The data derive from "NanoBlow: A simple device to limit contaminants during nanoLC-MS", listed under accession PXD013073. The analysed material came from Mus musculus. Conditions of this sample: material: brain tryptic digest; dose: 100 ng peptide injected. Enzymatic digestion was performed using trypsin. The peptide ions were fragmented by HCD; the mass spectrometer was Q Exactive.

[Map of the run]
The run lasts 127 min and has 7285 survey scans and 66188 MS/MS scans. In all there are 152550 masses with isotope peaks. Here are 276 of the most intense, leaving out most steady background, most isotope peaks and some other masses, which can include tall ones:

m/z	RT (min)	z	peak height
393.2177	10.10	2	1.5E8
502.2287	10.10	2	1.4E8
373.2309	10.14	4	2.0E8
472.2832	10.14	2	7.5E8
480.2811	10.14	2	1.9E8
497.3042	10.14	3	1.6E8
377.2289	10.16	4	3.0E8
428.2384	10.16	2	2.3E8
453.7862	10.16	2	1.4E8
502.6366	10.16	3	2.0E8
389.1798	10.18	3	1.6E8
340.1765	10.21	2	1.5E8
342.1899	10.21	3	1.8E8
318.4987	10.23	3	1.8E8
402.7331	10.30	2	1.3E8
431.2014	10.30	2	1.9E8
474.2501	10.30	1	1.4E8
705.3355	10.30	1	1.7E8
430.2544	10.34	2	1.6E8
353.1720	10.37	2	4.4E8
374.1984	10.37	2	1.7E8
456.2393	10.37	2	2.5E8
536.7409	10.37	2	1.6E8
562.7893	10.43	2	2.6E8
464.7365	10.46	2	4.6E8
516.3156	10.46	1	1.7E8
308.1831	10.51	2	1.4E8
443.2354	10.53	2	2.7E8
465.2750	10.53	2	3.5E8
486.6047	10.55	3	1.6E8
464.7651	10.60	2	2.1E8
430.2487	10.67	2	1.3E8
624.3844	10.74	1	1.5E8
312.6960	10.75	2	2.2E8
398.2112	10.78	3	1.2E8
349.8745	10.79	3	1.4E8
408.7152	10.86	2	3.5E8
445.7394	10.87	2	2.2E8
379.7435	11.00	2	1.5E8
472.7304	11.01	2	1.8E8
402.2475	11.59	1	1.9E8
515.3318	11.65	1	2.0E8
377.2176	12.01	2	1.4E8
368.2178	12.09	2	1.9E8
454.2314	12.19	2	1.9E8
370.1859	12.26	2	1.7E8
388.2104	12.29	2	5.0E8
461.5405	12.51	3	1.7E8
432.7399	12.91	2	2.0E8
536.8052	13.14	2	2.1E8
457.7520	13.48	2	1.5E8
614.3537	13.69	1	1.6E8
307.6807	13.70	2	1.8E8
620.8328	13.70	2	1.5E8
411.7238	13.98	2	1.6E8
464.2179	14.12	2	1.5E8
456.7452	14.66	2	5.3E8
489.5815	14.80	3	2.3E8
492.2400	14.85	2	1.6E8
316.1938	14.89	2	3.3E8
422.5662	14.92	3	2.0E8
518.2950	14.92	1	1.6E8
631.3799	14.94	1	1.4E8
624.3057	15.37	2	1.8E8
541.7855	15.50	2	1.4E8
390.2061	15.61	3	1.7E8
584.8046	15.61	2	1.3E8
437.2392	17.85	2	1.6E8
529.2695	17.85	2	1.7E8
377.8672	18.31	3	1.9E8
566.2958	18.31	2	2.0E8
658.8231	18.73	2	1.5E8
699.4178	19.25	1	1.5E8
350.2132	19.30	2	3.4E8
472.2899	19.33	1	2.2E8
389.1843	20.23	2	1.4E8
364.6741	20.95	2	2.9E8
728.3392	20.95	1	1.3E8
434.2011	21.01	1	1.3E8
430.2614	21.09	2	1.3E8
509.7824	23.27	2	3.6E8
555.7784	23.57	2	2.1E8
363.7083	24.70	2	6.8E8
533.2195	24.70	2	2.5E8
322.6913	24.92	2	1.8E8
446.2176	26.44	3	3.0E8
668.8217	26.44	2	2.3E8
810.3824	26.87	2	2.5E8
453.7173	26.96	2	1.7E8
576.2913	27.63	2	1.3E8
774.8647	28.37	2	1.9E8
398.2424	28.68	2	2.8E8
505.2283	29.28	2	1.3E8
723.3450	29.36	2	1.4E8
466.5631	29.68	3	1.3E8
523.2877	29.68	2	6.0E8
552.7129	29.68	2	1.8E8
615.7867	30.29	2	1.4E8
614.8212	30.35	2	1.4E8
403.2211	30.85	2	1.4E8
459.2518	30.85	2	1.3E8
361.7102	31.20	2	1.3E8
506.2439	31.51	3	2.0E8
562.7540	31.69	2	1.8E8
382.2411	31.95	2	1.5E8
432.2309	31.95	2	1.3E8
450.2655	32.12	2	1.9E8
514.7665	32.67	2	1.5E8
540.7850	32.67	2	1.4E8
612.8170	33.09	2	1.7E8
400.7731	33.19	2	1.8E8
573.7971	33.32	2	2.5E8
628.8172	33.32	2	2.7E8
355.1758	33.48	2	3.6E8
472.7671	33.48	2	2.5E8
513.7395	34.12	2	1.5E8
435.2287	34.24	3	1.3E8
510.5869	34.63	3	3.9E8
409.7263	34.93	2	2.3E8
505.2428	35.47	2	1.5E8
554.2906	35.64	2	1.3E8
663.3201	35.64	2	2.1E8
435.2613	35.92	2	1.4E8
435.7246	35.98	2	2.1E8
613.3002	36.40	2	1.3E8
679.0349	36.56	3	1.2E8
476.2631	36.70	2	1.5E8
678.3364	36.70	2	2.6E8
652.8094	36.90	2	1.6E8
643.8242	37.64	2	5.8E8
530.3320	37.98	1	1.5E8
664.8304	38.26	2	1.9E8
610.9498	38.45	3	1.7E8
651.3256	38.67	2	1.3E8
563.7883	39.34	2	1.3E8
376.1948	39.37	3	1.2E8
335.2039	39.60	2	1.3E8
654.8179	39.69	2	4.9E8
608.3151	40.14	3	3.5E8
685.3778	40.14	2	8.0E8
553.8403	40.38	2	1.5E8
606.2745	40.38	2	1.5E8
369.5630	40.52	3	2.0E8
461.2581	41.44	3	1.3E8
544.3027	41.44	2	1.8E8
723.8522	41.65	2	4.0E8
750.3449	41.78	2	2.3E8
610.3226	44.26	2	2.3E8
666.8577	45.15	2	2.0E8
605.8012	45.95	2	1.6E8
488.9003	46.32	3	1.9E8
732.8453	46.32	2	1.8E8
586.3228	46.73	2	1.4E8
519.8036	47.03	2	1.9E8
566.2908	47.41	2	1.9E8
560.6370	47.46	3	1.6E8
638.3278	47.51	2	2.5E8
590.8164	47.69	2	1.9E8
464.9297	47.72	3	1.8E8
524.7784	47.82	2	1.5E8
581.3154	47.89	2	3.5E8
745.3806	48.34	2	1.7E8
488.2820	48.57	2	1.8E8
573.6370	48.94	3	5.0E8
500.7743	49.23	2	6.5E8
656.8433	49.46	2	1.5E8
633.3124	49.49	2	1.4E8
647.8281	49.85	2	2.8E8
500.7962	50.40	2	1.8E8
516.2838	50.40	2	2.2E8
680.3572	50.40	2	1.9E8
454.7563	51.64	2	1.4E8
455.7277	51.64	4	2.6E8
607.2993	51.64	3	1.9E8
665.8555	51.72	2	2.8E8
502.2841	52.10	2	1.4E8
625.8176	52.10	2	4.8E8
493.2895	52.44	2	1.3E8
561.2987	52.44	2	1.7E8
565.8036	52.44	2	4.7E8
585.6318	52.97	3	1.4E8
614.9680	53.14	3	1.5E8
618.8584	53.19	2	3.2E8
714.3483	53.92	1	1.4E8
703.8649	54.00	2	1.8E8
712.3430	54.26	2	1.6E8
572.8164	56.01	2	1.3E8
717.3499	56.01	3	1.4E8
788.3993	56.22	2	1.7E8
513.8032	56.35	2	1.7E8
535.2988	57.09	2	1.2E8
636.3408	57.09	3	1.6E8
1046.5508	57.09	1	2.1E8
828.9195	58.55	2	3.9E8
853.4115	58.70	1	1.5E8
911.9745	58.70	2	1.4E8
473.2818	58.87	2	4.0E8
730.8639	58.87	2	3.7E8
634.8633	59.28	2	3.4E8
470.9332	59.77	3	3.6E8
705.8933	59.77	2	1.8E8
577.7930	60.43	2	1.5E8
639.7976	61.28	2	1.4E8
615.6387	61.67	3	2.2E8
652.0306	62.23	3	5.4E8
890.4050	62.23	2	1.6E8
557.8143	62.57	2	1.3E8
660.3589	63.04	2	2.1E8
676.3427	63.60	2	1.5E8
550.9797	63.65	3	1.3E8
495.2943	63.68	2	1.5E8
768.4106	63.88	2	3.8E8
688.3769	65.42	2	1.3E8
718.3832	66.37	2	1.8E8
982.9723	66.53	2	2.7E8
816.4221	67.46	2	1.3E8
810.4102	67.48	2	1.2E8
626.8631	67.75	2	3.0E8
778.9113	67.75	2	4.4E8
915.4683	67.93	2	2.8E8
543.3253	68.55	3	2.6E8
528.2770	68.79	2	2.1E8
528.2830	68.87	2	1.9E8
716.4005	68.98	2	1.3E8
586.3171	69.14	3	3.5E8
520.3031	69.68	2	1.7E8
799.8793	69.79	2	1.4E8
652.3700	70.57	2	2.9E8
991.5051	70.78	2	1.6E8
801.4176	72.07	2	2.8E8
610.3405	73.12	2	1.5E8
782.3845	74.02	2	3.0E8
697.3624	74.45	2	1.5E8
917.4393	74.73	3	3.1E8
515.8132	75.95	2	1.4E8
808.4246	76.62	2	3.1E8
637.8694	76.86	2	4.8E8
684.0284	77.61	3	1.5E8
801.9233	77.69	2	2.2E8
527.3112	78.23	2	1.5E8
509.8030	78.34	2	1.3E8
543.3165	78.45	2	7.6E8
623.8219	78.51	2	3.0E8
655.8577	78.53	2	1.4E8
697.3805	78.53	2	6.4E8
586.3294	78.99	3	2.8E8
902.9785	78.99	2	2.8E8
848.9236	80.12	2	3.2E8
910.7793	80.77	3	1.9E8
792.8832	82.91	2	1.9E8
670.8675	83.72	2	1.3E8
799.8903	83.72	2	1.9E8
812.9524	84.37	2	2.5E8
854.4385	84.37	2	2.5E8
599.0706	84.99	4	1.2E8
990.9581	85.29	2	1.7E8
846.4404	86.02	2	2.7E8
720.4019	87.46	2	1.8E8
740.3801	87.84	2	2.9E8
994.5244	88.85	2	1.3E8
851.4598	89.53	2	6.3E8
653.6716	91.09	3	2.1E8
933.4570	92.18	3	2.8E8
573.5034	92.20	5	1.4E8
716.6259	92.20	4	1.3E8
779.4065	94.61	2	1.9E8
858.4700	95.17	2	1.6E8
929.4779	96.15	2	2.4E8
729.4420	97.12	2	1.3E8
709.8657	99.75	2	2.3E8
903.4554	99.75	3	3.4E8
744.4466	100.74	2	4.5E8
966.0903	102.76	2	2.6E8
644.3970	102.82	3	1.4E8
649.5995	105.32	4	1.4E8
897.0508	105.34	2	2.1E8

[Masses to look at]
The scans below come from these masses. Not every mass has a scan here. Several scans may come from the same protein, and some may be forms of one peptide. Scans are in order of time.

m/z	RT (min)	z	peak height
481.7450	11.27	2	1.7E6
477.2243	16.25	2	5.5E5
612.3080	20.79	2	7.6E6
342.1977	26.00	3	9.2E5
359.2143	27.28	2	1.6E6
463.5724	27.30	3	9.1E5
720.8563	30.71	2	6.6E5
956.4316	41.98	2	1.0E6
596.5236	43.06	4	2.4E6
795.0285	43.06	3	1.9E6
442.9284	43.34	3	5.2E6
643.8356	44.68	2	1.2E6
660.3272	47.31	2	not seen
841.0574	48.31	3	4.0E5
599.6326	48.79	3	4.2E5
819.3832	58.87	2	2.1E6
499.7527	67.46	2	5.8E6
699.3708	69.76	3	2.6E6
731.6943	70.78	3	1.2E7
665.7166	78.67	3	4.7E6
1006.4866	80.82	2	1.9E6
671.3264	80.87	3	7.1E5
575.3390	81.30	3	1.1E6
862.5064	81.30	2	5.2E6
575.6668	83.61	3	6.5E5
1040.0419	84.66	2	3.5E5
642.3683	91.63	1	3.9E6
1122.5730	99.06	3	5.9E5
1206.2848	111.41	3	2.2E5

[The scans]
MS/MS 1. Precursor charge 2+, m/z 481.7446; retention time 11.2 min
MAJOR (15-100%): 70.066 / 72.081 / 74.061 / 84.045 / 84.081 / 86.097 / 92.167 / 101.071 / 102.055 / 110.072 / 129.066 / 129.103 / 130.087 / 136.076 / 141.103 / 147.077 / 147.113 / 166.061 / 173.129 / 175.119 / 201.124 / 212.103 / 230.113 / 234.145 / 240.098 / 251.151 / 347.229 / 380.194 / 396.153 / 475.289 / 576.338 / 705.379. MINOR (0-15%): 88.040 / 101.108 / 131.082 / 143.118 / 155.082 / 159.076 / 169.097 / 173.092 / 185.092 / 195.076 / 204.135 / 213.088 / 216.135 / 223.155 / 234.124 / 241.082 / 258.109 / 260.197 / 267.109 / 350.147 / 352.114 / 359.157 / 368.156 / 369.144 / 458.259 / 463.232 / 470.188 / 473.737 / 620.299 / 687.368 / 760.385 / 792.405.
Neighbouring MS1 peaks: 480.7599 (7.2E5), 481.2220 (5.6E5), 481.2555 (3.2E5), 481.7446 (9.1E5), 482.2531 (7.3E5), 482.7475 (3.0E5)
Best candidate: EQETQISK
Certainty: 0.99
Not ruled out: none found
From: Gap junction gamma-3 protein (Gjc3, Q921C1)
Assignments:
mz,ion
147.113,y1
234.145,y2
347.229,y3
475.289,y4
576.338,y5
705.379,y6
258.109,b2
129.103,y1-H2O
130.087,y1-NH3
216.135,y2-H2O
458.259,y4-NH3
687.368,y6-H2O
240.098,b2-H2O
241.082,b2-NH3
369.144,b3-H2O
470.188,b4-H2O
102.055,a1
230.113,a2
359.157,a3
74.061,imm(T)
84.045,imm(E-H2O)
84.081,imm(K-NH3)
86.097,imm(L/I)
101.071,imm(Q)
101.108,imm(K)

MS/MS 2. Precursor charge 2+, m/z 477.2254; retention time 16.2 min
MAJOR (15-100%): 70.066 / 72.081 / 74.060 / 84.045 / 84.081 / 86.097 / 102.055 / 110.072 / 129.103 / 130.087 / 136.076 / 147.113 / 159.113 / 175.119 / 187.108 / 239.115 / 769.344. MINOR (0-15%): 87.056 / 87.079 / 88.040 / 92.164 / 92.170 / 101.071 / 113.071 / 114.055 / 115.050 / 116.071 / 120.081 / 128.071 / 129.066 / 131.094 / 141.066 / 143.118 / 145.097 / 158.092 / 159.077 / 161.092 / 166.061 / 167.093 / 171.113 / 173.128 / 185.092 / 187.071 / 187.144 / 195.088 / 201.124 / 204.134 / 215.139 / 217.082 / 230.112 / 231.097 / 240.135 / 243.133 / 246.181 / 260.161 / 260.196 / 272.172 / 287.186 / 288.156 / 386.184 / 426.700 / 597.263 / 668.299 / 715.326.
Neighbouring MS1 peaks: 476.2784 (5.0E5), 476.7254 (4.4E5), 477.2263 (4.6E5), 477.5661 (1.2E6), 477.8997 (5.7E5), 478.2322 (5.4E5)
Best candidate: THFEYEK
Certainty: 0.40
Not ruled out: something unlisted - 0.60
From: Tight junction protein 1 (Tjp1, P39447), if the peptide is right
Assignments:
mz,ion
147.113,y1
715.326,y5
426.700,y6++
239.115,b2
386.184,b3
129.103,y1-H2O
130.087,y1-NH3
74.060,a1
84.045,imm(E-H2O)
84.081,imm(K-NH3)
102.055,imm(E)
110.072,imm(H)
120.081,imm(F)
136.076,imm(Y)

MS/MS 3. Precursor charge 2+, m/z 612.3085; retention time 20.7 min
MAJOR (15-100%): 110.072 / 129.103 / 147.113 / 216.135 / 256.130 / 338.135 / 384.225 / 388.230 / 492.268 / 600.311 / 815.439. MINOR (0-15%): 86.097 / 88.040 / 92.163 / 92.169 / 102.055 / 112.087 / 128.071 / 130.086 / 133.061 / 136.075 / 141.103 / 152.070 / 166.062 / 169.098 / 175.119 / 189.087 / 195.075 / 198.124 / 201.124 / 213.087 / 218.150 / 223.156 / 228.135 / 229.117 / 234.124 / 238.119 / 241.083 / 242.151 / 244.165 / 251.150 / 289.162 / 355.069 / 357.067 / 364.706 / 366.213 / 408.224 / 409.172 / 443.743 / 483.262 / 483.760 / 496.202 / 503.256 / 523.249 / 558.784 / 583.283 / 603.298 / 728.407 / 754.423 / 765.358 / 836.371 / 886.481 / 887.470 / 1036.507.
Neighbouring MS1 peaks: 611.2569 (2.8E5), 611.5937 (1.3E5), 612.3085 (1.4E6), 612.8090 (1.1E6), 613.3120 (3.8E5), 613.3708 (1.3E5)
Best candidate: [Gln->pyro-Glu]-QEPASKPDVNR
Certainty: 0.99
Not ruled out: none found
From: Proline-rich transmembrane protein 2 (Prrt2, E9PUL5)
Assignments:
mz,ion
175.119,y1
289.162,y2
388.230,y3
503.256,y4
600.311,y5
728.407,y6
364.706,y6++
815.439,y7
408.224,y7++
886.481,y8
443.743,y8++
492.268,y9++
241.083,b2
338.135,b3
409.172,b4
496.202,b5
583.283,y5-NH3
483.262,y9-H2O++
213.087,a2
603.298,precursor-H2O++
141.103,int. PA-CO
169.098,int. PA
198.124,int. SK-H2O
216.135,int. SK
238.119,int. PAS-H2O
256.130,int. PAS
384.225,int. PASK
88.040,imm(D)
102.055,imm(E)
112.087,imm(R-NH3)

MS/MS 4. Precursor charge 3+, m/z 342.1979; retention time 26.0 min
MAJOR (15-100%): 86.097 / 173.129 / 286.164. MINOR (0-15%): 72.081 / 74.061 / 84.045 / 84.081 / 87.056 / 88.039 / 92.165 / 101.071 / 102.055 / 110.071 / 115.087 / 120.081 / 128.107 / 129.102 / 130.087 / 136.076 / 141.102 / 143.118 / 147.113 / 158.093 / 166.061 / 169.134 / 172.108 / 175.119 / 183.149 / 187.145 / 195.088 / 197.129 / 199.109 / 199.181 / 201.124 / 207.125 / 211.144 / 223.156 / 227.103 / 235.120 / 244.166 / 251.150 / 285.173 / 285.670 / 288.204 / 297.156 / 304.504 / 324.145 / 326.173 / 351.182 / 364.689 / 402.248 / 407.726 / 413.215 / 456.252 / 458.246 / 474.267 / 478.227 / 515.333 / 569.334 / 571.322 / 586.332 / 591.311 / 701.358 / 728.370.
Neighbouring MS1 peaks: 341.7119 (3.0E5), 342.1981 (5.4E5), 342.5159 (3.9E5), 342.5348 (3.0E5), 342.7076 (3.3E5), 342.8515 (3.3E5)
Best candidate: LPLDKDPAR
Certainty: 0.99
Not ruled out: none found
From: Plectin (Plec, Q9QXS1)
Assignments:
mz,ion
175.119,y1
172.108,y3++
586.332,y5
701.358,y6
351.182,y6++
407.726,y7++
456.252,y8++
304.504,y8+++
211.144,b2
158.093,y1-NH3
183.149,a2
326.173,int. PLD
84.081,imm(K-NH3)
86.097,imm(L/I)
88.039,imm(D)

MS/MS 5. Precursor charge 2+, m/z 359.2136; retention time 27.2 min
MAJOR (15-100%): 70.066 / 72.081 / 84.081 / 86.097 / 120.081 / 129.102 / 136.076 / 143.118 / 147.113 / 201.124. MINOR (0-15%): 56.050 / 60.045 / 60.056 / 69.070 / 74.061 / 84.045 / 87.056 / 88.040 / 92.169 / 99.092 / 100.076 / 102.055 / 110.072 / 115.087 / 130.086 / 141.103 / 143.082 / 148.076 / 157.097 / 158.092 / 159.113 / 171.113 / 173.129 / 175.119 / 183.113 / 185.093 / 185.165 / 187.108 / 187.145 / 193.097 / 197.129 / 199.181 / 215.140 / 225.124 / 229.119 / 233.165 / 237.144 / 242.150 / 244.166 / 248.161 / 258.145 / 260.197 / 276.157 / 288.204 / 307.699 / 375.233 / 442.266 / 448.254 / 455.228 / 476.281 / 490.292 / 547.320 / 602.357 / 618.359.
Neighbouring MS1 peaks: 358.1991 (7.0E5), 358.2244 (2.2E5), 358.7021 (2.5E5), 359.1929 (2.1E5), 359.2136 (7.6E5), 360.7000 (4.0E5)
Best candidate: VGATLEK
Certainty: 0.40
Not ruled out: something unlisted - 0.60
From: Mitochondrial import receptor subunit TOM40 homolog (Tomm40, Q9QYA2) (or a close relative), if the peptide is right
Assignments:
mz,ion
147.113,y1
276.157,y2
490.292,y4
157.097,b2
442.266,b5
130.086,y1-NH3
258.145,y2-H2O
129.102,a2
72.081,imm(V)
74.061,imm(T)
84.045,imm(E-H2O)
84.081,imm(K-NH3)
86.097,imm(L/I)
102.055,imm(E)

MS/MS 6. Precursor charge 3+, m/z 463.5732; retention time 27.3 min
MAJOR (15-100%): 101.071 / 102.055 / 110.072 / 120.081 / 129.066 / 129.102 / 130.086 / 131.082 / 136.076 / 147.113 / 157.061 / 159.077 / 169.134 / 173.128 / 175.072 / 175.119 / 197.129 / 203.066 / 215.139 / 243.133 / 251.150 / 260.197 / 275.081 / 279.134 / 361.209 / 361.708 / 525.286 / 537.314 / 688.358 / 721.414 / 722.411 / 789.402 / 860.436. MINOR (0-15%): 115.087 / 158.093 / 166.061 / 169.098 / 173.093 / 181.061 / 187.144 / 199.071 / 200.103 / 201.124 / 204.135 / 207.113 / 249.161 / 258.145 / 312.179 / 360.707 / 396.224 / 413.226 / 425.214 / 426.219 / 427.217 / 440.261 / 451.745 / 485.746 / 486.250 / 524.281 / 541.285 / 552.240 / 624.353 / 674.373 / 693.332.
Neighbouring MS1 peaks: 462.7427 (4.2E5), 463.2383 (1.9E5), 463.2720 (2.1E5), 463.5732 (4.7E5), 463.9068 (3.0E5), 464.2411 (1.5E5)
Best candidate: LESAQATFQTHR
Certainty: 0.99
Not ruled out: none found
From: Arfaptin-2 (Arfip2, Q8K221)
Assignments:
mz,ion
175.119,y1
312.179,y2
413.226,y3
207.113,y3++
541.285,y4
688.358,y5
789.402,y6
860.436,y7
243.133,b2
158.093,y1-NH3
485.746,y8-H2O++
215.139,a2
101.071,imm(Q)
102.055,imm(E)
110.072,imm(H)
120.081,imm(F)

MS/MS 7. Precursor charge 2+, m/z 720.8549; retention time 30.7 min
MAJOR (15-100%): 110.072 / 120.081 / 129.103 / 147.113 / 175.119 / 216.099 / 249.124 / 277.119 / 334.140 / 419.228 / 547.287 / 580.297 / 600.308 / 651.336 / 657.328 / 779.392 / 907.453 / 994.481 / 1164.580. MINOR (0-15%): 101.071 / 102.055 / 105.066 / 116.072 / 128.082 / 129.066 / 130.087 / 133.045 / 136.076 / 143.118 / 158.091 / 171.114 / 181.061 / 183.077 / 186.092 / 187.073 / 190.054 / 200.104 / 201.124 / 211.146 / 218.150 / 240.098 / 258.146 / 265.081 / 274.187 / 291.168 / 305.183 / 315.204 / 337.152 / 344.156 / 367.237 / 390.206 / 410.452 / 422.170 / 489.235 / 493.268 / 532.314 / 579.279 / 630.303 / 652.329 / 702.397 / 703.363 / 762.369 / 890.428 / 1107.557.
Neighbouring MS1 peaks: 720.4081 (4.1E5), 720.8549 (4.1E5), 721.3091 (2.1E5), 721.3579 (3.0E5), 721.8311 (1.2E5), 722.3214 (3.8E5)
Best candidate: FEGLSQQASTSSAK
Certainty: 0.99
Not ruled out: none found
From: Arf-GAP with SH3 domain, ANK repeat and PH domain-containing protein 1 (Asap1, Q9QWY8)
Assignments:
mz,ion
147.113,y1
218.150,y2
305.183,y3
493.268,y5
580.297,y6
651.336,y7
779.392,y8
390.206,y8++
907.453,y9
994.481,y10
1107.557,y11
1164.580,y12
277.119,b2
334.140,b3
129.103,y1-H2O
130.087,y1-NH3
201.124,y2-NH3
762.369,y8-NH3
890.428,y9-NH3
489.235,y10-NH3++
249.124,a2
143.118,int. GL-CO
171.114,int. GL
187.073,int. EG
200.104,int. QA
216.099,int. SQ
258.146,int. GLS
344.156,int. SQQ
101.071,imm(Q)
102.055,imm(E)
120.081,imm(F)

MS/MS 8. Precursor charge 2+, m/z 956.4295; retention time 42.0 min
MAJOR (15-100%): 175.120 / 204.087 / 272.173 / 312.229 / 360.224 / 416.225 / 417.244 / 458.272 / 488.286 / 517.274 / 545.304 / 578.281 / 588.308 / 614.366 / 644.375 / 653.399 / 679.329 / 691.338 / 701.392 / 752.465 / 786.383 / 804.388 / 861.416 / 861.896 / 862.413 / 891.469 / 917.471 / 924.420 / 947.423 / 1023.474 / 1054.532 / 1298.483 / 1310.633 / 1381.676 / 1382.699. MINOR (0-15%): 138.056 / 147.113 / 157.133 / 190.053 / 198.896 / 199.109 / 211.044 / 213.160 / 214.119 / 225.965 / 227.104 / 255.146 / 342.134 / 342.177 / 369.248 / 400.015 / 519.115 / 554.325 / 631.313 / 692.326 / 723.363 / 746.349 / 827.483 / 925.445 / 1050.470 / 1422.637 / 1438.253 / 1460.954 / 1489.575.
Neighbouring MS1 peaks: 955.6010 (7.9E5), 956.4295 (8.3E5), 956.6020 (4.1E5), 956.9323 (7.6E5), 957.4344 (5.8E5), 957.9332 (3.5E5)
Best candidate: [Acetyl]-M[Oxidation]DPEPTEHSTDGVSVPR
Certainty: 0.99
Not ruled out: none found
From: Isoform 2 of Amino acid transporter heavy chain SLC3A2 (Slc3a2, P10852-2)
Assignments:
mz,ion
175.120,y1
272.173,y2
458.272,y4
614.366,y6
917.471,y9
1054.532,y10
1381.676,y13
691.338,y13++
804.388,y15++
861.896,y16++
190.053,b1
1298.483,b11
255.146,y2-NH3
924.420,precursor-CH4SO++
947.423,precursor-H2O++

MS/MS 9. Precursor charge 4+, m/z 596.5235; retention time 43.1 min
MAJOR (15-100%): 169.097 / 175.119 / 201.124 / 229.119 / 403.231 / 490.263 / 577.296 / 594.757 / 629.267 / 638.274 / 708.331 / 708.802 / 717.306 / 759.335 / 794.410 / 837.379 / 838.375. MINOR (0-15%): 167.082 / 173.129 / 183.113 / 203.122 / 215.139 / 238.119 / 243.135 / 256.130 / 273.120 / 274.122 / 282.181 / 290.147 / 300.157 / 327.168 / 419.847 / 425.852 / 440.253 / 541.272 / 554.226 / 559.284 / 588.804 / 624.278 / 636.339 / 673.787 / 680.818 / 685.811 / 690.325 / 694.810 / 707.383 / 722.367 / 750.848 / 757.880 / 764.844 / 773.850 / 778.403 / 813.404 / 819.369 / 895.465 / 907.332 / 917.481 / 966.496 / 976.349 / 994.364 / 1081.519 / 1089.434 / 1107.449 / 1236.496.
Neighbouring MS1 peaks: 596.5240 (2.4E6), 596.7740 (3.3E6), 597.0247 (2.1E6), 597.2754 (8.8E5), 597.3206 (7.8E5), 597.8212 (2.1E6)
Best candidate: ASPALGSGHHDGSGDSLEMSSLDR
Certainty: 0.99
Not ruled out: none found
From: Mitochondrial import receptor subunit TOM70 (Tomm70, Q9CZW5)
Assignments:
mz,ion
175.119,y1
290.147,y2
403.231,y3
490.263,y4
577.296,y5
708.331,y6
837.379,y7
256.130,b3
327.168,b4
440.253,b5
673.787,b15++
717.306,b16++
773.850,b17++
838.375,b18++
273.120,y2-NH3
559.284,y5-H2O
690.325,y6-H2O
819.369,y7-H2O
238.119,b3-H2O
764.844,b17-H2O++
169.097,int. PA
173.129,int. SL-CO
183.113,int. SL-H2O
201.124,int. SL
215.139,int. LE-CO
229.119,int. LD
243.135,int. LE
282.181,int. PAL

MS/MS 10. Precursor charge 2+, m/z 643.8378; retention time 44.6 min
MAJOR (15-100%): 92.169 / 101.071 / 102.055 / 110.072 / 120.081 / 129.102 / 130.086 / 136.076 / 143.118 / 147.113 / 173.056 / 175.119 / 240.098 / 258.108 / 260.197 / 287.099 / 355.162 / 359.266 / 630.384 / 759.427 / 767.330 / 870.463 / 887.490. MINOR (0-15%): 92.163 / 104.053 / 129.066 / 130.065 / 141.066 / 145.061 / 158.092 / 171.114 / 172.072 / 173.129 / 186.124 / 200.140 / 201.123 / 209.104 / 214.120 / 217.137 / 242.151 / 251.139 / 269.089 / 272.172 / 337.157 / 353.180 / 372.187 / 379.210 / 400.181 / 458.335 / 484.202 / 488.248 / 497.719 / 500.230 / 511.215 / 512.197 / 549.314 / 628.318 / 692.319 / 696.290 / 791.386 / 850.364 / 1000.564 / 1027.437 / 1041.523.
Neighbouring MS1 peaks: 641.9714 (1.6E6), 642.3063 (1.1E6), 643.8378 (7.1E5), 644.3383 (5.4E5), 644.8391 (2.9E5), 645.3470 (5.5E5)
Best candidate: DGNIQEGDVVLK
Certainty: 0.99
Not ruled out: none found
From: Tight junction protein 1 (Tjp1, P39447)
Assignments:
mz,ion
147.113,y1
260.197,y2
359.266,y3
458.335,y4
630.384,y6
759.427,y7
887.490,y8
1000.564,y9
173.056,b2
287.099,b3
400.181,b4
129.102,y1-H2O
130.086,y1-NH3
870.463,y8-NH3
269.089,b3-H2O
511.215,b5-NH3
696.290,b7-H2O
145.061,a2
372.187,a4
172.072,int. GN
240.098,int. QE-H2O
242.151,int. IQ
258.108,int. QE
101.071,imm(Q)
102.055,imm(E)

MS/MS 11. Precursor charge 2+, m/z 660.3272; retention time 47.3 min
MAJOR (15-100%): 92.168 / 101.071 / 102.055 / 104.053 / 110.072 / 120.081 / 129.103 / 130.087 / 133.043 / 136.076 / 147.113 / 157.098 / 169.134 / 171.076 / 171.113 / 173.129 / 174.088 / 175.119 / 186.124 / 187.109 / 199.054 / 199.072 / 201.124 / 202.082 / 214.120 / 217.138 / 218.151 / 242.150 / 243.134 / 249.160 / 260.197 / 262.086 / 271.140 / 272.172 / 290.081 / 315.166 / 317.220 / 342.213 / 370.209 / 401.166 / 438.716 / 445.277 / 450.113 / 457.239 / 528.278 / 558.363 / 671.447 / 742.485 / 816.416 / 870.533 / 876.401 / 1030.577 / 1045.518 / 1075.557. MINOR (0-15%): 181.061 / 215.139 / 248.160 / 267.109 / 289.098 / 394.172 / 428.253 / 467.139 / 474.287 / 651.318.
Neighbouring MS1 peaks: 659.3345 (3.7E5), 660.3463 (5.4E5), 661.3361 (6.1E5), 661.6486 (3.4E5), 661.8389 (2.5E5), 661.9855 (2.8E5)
Best candidate: C[Carbamidomethyl]EC[Carbamidomethyl]QALLQVAK
Certainty: 0.99
Not ruled out: none found
From: cGMP-dependent 3',5'-cyclic phosphodiesterase (Pde2a, Q922S4)
Assignments:
mz,ion
147.113,y1
218.151,y2
317.220,y3
445.277,y4
558.363,y5
671.447,y6
742.485,y7
1030.577,y9
290.081,b2
450.113,b3
129.103,y1-H2O
130.087,y1-NH3
201.124,y2-NH3
428.253,y4-NH3
133.043,a1
262.086,a2
651.318,precursor-H2O++
101.071,imm(Q)
102.055,imm(E)

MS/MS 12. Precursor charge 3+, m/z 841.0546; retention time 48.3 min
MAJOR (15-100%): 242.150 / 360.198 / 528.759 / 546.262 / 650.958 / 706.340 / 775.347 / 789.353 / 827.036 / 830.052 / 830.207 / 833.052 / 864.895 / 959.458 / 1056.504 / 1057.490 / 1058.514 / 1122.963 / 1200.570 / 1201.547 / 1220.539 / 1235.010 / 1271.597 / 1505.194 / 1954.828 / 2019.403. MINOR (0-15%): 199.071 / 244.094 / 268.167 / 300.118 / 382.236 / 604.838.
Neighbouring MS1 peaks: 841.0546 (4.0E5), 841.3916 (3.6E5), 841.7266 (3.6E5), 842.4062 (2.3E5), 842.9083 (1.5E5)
Best candidate: LQSTEFSPSGSEAGSPGLQN[Deamidated]GEGQR
Certainty: 0.85
Not ruled out: something unlisted - 0.15
From: Dematin (Dmtn, Q9WV69)
Assignments:
mz,ion
360.198,y3
546.262,y5
789.353,y7
959.458,y9
1056.504,y10
528.759,y10++
1200.570,y12
1271.597,y13
864.895,y18++
242.150,b2
706.340,b6
244.094,int. QN[Deamidated]
268.167,int. PGL

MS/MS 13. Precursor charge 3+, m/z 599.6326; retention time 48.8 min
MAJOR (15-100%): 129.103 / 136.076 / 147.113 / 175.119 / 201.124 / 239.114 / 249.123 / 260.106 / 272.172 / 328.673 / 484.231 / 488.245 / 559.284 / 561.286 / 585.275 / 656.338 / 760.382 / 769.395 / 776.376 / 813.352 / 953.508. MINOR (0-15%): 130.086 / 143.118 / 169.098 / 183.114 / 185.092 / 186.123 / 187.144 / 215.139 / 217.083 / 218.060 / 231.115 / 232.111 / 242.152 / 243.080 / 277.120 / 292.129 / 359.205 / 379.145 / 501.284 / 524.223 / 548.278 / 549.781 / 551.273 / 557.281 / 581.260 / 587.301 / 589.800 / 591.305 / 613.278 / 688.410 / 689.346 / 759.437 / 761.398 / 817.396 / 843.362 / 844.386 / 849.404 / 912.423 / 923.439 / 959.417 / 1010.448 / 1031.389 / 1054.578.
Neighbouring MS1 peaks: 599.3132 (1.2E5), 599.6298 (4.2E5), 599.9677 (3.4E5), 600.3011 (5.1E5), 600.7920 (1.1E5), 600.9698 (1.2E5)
Best candidate: VC[Carbamidomethyl]FAQHTPSLPAESPR
Certainty: 0.99
Not ruled out: none found
From: Isoform 3 of H(+)/Cl(-) exchange transporter 3 (Clcn3, P51791-3) (or a close relative)
Assignments:
mz,ion
175.119,y1
272.172,y2
359.205,y3
488.245,y4
559.284,y5
656.338,y6
328.673,y6++
953.508,y9
769.395,y14++
849.404,y15++
260.106,b2
844.386,b7
587.301,y11-H2O++
760.382,y14-H2O++
1010.448,b9-H2O
232.111,a2
169.098,int. PA
183.114,int. SL-H2O
185.092,int. PS
201.124,int. SL
217.083,int. ES
239.114,int. HT
379.145,int. C[Carbamidomethyl]FA
484.231,int. FAQH

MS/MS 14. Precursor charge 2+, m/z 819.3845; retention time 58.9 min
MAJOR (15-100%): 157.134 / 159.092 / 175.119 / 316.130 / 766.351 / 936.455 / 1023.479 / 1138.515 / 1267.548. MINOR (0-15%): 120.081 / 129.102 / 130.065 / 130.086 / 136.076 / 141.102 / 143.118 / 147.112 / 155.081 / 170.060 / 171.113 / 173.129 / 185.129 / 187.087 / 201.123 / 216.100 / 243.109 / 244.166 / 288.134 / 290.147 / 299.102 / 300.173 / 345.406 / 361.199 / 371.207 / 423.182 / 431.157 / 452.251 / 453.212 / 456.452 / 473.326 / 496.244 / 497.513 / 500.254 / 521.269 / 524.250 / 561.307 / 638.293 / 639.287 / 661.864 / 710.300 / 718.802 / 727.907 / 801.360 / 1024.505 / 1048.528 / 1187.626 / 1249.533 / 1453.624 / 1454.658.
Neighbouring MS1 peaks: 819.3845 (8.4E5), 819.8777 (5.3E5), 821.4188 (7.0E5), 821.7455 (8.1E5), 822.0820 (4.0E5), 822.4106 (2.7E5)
Best candidate: ALWEDSGIQNAYDR
Certainty: 0.99
Not ruled out: none found
From: Guanine nucleotide-binding protein subunit alpha-13 (Gna13, P27601)
Assignments:
mz,ion
175.119,y1
290.147,y2
453.212,y3
524.250,y4
638.293,y5
766.351,y6
936.455,y8
1023.479,y9
1138.515,y10
1267.548,y11
1453.624,y12
185.129,b2
371.207,b3
500.254,b4
1249.533,y11-H2O
718.802,y12-NH3++
157.134,a2
143.118,int. GI-CO
171.113,int. GI
243.109,int. QN
288.134,int. WE-CO
300.173,int. LW
316.130,int. WE
431.157,int. WED
136.076,imm(Y)
159.092,imm(W)

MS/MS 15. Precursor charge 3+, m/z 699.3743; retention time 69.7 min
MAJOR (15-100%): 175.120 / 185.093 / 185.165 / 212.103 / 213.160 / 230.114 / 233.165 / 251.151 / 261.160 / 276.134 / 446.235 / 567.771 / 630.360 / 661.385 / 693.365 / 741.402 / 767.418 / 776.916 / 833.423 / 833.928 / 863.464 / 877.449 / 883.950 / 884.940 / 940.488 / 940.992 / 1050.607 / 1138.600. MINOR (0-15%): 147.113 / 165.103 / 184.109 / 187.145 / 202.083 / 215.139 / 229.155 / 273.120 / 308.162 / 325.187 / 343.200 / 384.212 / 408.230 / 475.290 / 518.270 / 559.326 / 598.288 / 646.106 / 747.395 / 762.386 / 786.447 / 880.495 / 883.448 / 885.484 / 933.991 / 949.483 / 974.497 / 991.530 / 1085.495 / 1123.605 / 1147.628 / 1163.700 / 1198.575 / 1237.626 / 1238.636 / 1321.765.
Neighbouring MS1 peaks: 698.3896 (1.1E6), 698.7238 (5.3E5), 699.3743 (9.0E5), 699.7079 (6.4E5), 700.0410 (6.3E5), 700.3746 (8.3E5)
Best candidate: QTISNAC[Carbamidomethyl]GTIGLIHAIANNK
Certainty: 0.99
Not ruled out: none found
From: Ubiquitin carboxyl-terminal hydrolase isozyme L3 (Uchl3, Q9JKB1)
Assignments:
mz,ion
147.113,y1
261.160,y2
446.235,y4
559.326,y5
630.360,y6
767.418,y7
384.212,y7++
880.495,y8
1050.607,y10
1163.700,y11
1321.765,y13
661.385,y13++
741.402,y14++
776.916,y15++
833.928,y16++
877.449,y17++
933.991,y18++
230.114,b2
343.200,b3
863.464,y8-NH3
212.103,b2-H2O
325.187,b3-H2O
598.288,b6-NH3
1085.495,b11-H2O
1198.575,b12-H2O
693.365,precursor-H2O+++
187.145,int. TI-CO
202.083,int. SN
215.139,int. TI
251.151,int. IH
273.120,int. SNA

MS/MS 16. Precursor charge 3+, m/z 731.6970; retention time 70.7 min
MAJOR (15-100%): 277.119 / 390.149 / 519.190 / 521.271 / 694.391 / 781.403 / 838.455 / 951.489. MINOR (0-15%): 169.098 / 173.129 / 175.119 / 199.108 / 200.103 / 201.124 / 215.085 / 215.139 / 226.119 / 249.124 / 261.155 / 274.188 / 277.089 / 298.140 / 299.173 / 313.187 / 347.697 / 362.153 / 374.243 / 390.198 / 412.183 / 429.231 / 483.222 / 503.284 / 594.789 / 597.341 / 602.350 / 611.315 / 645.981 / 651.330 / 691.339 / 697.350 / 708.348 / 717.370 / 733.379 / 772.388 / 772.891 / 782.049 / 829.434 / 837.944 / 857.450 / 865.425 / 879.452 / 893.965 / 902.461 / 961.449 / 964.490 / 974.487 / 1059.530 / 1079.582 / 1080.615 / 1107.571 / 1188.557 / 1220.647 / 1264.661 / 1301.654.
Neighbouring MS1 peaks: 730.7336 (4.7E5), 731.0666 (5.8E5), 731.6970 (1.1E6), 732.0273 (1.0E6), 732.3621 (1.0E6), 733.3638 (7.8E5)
Best candidate: no reliable match

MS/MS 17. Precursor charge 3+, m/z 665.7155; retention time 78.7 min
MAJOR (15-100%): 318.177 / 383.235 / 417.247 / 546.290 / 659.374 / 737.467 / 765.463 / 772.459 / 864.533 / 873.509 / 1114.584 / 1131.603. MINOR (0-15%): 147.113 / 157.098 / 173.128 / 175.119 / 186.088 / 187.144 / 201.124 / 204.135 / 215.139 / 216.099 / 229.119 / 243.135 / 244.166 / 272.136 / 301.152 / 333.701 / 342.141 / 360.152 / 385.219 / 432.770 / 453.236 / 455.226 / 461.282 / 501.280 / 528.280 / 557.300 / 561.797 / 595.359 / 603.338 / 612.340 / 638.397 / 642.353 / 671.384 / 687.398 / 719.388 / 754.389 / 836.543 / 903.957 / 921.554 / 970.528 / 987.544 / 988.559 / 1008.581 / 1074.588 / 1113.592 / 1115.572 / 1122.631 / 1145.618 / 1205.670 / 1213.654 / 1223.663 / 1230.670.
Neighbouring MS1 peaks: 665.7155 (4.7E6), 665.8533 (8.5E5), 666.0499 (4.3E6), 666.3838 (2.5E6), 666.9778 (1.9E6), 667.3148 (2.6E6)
Best candidate: DRLPLAVVGSNTIIEVNGK
Certainty: 0.99
Not ruled out: none found
From: Septin-7 (Septin7, O55131)
Assignments:
mz,ion
147.113,y1
204.135,y2
318.177,y3
417.247,y4
546.290,y5
659.374,y6
772.459,y7
873.509,y8
987.544,y9
1074.588,y10
1131.603,y11
1230.670,y12
272.136,b2
385.219,b3
595.359,b5
333.701,b6++
765.463,b7
383.235,b7++
864.533,b8
432.770,b8++
921.554,b9
461.282,b9++
1008.581,b10
1122.631,b11
612.340,b12++
301.152,y3-NH3
528.280,y5-H2O
642.353,y6-NH3
970.528,y9-NH3
1113.592,y11-H2O
1114.584,y11-NH3
557.300,y11-H2O++
1213.654,y12-NH3
1205.670,b12-H2O
603.338,b12-H2O++
737.467,a7
836.543,a8
157.098,int. VG
187.144,int. TI-CO
201.124,int. EV-CO
215.139,int. TI
216.099,int. NT
229.119,int. EV
243.135,int. IE
360.152,int. GSNT

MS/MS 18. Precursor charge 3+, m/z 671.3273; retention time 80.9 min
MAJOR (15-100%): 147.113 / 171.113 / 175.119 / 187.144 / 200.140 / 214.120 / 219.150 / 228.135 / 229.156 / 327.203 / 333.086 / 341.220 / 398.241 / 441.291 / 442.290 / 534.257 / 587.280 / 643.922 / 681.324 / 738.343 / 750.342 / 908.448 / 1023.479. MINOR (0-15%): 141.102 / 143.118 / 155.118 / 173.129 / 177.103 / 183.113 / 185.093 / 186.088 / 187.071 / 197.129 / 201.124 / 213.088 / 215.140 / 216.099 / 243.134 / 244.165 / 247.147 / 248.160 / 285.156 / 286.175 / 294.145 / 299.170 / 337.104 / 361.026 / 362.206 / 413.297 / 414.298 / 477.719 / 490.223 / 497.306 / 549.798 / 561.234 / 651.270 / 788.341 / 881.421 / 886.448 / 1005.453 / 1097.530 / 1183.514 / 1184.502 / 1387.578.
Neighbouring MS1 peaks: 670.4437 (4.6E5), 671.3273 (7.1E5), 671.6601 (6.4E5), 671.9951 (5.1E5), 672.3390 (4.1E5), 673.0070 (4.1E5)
Best candidate: NIVAVGAGFC[Carbamidomethyl]DGLGFGDNTK
Certainty: 0.99
Not ruled out: none found
From: Glycerol-3-phosphate dehydrogenase [NAD(+)], cytoplasmic (Gpd1, P13707)
Assignments:
mz,ion
147.113,y1
248.160,y2
362.206,y3
534.257,y5
681.324,y6
738.343,y7
908.448,y9
1023.479,y10
1183.514,y11
1387.578,y13
228.135,b2
327.203,b3
398.241,b4
497.306,b5
1005.453,y10-H2O
200.140,a2
143.118,int. VA-CO
171.113,int. VA
186.088,int. GAG
216.099,int. NT
285.156,int. VGAG
299.170,int. AVGA
333.086,int. C[Carbamidomethyl]DG

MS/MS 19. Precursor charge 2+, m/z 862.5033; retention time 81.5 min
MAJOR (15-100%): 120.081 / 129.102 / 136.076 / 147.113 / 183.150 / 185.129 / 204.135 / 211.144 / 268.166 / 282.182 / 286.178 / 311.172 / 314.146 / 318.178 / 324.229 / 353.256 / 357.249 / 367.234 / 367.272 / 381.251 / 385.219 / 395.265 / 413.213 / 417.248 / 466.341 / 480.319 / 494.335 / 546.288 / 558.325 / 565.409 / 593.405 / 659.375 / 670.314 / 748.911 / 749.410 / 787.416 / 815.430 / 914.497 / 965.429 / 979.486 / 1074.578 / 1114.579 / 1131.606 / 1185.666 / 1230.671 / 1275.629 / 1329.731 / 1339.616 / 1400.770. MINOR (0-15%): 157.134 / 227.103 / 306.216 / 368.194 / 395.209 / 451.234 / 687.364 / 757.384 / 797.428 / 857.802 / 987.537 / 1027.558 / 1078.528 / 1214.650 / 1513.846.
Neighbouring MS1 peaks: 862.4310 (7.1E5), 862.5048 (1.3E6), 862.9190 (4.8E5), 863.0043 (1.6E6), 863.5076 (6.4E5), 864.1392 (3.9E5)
Relative to scan 17, the neutral mass is about 271.13 Da lighter. Recurring here: scan 17's y3, y4, y5, y6, y9, y10, y11 and y12. Shifted by that mass: scan 17's b5 to 324.229 (b3 here), b7 to 494.335 (b5 here), b8 to 593.405 (b6 here).
Best candidate: LPLAVVGSNTIIEVNGK
Certainty: 0.99
Not ruled out: none found
From: Septin-7 (Septin7, O55131)
Assignments:
mz,ion
147.113,y1
204.135,y2
318.178,y3
417.248,y4
546.288,y5
659.375,y6
987.537,y9
1074.578,y10
1131.606,y11
1230.671,y12
1329.731,y13
1400.770,y14
1513.846,y15
211.144,b2
324.229,b3
395.265,b4
494.335,b5
593.405,b6
129.102,y1-H2O
1114.579,y11-NH3
748.911,y15-NH3++
306.216,b3-H2O
183.150,a2
367.272,a4
466.341,a5
565.409,a6
157.134,int. LA-CO
185.129,int. LA
282.182,int. PLA
381.251,int. PLAV
480.319,int. PLAVV
749.410,y15-NH3++ 13C

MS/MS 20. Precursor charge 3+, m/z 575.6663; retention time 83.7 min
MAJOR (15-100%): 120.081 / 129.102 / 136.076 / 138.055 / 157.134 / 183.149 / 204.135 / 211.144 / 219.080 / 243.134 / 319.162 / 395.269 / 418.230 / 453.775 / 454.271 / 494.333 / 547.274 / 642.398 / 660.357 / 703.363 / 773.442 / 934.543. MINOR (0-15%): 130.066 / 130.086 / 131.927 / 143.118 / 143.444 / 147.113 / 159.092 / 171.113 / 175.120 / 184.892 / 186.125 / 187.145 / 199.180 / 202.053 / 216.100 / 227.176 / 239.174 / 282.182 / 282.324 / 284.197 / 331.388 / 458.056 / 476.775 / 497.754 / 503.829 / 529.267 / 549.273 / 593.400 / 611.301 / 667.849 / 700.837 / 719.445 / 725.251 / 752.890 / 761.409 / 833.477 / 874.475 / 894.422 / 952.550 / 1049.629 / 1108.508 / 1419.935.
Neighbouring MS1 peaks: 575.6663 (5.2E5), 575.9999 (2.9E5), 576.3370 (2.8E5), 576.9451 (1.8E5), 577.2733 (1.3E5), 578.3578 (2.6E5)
Compared with scan 19, the neutral mass is about 0.99 Da heavier. Recurring here: that scan's b2, b4, b5, b6, y1 and y2. Moved by the same mass: scan 19's y3 to 319.162, y4 to 418.230, y5 to 547.274, y6 to 660.357.
Best candidate: LPLAVVGSNTIIEVN[Deamidated]GK
Certainty: 0.99
Not ruled out: none found
From: Septin-7 (Septin7, O55131)
Assignments:
mz,ion
147.113,y1
204.135,y2
319.162,y3
418.230,y4
547.274,y5
660.357,y6
773.442,y7
211.144,b2
395.269,b4
494.333,b5
593.400,b6
952.550,b10
129.102,y1-H2O
130.086,y1-NH3
186.125,y2-H2O
529.267,y5-H2O
719.445,b8-H2O
934.543,b10-H2O
183.149,a2
143.118,int. AV-CO
171.113,int. AV
199.180,int. II-CO
216.100,int. NT
227.176,int. II
243.134,int. IE
282.182,int. PLA
284.197,int. LAV

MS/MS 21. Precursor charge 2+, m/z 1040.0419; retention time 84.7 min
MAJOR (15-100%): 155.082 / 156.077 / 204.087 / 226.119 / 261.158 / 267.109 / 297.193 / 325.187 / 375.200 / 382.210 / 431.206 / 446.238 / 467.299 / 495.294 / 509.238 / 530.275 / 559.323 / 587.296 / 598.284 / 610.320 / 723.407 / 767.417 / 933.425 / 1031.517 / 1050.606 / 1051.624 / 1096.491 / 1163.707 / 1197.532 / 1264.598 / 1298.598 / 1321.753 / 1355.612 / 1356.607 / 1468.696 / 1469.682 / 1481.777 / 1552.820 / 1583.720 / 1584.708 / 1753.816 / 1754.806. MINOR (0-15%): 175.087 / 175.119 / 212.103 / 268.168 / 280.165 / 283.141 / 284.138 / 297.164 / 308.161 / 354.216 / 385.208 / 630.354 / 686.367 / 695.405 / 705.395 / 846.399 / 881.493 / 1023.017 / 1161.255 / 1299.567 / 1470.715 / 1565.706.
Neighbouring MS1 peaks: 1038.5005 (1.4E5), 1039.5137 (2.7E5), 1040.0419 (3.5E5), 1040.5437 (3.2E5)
Relative to scan 15, this peptide measures about 17.03 Da lighter. The peaks in common include scan 15's y2, y4, y5, y6, y7, y10, y11 and y13.
Best candidate: [Gln->pyro-Glu]-QTISNAC[Carbamidomethyl]GTIGLIHAIANNK
Certainty: 0.99
Not ruled out: none found
From: Ubiquitin carboxyl-terminal hydrolase isozyme L3 (Uchl3, Q9JKB1)
Assignments:
mz,ion
261.158,y2
375.200,y3
446.238,y4
559.323,y5
630.354,y6
767.417,y7
1050.606,y10
1163.707,y11
1321.753,y13
1481.777,y14
1552.820,y15
598.284,b6
308.161,b3-H2O
509.238,b5-H2O
1031.517,precursor-NH3++

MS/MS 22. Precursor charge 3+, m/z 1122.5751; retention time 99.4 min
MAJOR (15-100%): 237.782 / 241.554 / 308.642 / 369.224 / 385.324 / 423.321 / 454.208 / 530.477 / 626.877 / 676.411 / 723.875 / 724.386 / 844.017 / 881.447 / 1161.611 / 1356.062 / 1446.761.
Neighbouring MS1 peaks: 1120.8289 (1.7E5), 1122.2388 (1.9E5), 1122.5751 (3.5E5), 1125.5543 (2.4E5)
Best candidate: LSYGAFTNQIFASTSTDLPTSPTSEAPPLPPR via the M+2 peak
Certainty: 0.50
Not ruled out: LSYGAFTN[Deamidated]QIFASTSTDLPTSPTSEAPPLPPR via the M+1 peak - 0.05; something unlisted - 0.45
Either deamidation, or the instrument picked a heavier isotope.
From: Arf-GAP with SH3 domain, ANK repeat and PH domain-containing protein 1 (Asap1, Q9QWY8), if the peptide is right
Assignments (top candidate):
mz,ion
369.224,y3
676.411,y6
1161.611,y11
1446.761,y14
723.875,y14++

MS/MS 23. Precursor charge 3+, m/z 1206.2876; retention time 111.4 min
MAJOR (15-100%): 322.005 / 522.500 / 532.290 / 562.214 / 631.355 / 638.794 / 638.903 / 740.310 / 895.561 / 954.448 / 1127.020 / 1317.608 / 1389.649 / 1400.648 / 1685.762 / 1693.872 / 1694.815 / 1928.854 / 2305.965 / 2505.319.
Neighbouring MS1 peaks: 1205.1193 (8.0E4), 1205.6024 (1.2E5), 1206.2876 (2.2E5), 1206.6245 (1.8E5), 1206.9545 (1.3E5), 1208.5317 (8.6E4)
Best candidate: QILLGIQELLNEPNIQDPAQ[Deamidated]AEAYTIYC[Carbamidomethyl]QNR
Certainty: 0.55
Not ruled out: something unlisted - 0.45
From: SUMO-conjugating enzyme UBC9 (Ube2i, P63280), if the peptide is right
Assignments:
mz,ion
740.310,y5
954.448,y7
1685.762,y14
1928.854,y16
1127.020,y19++

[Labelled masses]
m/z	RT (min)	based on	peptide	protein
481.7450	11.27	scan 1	EQETQISK	Gjc3
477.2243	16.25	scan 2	THFEYEK (only a guess)	Tjp1, if the peptide is right
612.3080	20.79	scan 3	[Gln->pyro-Glu]-QEPASKPDVNR	Prrt2
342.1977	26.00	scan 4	LPLDKDPAR	Plec
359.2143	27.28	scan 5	VGATLEK (only a guess)	Tomm40 (or a close relative), if the peptide is right
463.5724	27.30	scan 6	LESAQATFQTHR	Arfip2
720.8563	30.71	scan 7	FEGLSQQASTSSAK	Asap1
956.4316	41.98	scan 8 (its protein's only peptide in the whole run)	[Acetyl]-M[Oxidation]DPEPTEHSTDGVSVPR	Slc3a2 (rests on one peptide)
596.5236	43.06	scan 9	ASPALGSGHHDGSGDSLEMSSLDR	Tomm70
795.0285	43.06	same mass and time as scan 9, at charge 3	ASPALGSGHHDGSGDSLEMSSLDR	Tomm70
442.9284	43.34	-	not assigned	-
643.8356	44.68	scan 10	DGNIQEGDVVLK	Tjp1
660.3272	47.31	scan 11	C[Carbamidomethyl]EC[Carbamidomethyl]QALLQVAK	Pde2a
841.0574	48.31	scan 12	LQSTEFSPSGSEAGSPGLQN[Deamidated]GEGQR	Dmtn
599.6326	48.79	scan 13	VC[Carbamidomethyl]FAQHTPSLPAESPR	Clcn3 (or a close relative)
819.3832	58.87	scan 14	ALWEDSGIQNAYDR	Gna13
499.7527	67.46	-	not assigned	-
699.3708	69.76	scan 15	QTISNAC[Carbamidomethyl]GTIGLIHAIANNK	Uchl3
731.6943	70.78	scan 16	not assigned	-
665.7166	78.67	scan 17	DRLPLAVVGSNTIIEVNGK	Septin7
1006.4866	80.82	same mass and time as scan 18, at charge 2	NIVAVGAGFC[Carbamidomethyl]DGLGFGDNTK	Gpd1
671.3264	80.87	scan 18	NIVAVGAGFC[Carbamidomethyl]DGLGFGDNTK	Gpd1
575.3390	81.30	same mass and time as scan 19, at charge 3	LPLAVVGSNTIIEVNGK	Septin7
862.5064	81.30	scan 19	LPLAVVGSNTIIEVNGK	Septin7
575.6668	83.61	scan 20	LPLAVVGSNTIIEVN[Deamidated]GK	Septin7
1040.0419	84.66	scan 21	[Gln->pyro-Glu]-QTISNAC[Carbamidomethyl]GTIGLIHAIANNK	Uchl3
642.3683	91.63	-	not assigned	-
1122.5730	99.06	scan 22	LSYGAFTNQIFASTSTDLPTSPTSEAPPLPPR via the M+2 peak (uncertain)	Asap1, if the peptide is right
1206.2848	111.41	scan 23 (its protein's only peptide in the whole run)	QILLGIQELLNEPNIQDPAQ[Deamidated]AEAYTIYC[Carbamidomethyl]QNR (uncertain)	Ube2i, if the peptide is right (rests on one peptide)

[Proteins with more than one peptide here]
- Scans 17, 19 and 20: 2 peptides of Septin-7 (Septin7, O55131). These scans cover residues 241-259 of its 436 residues.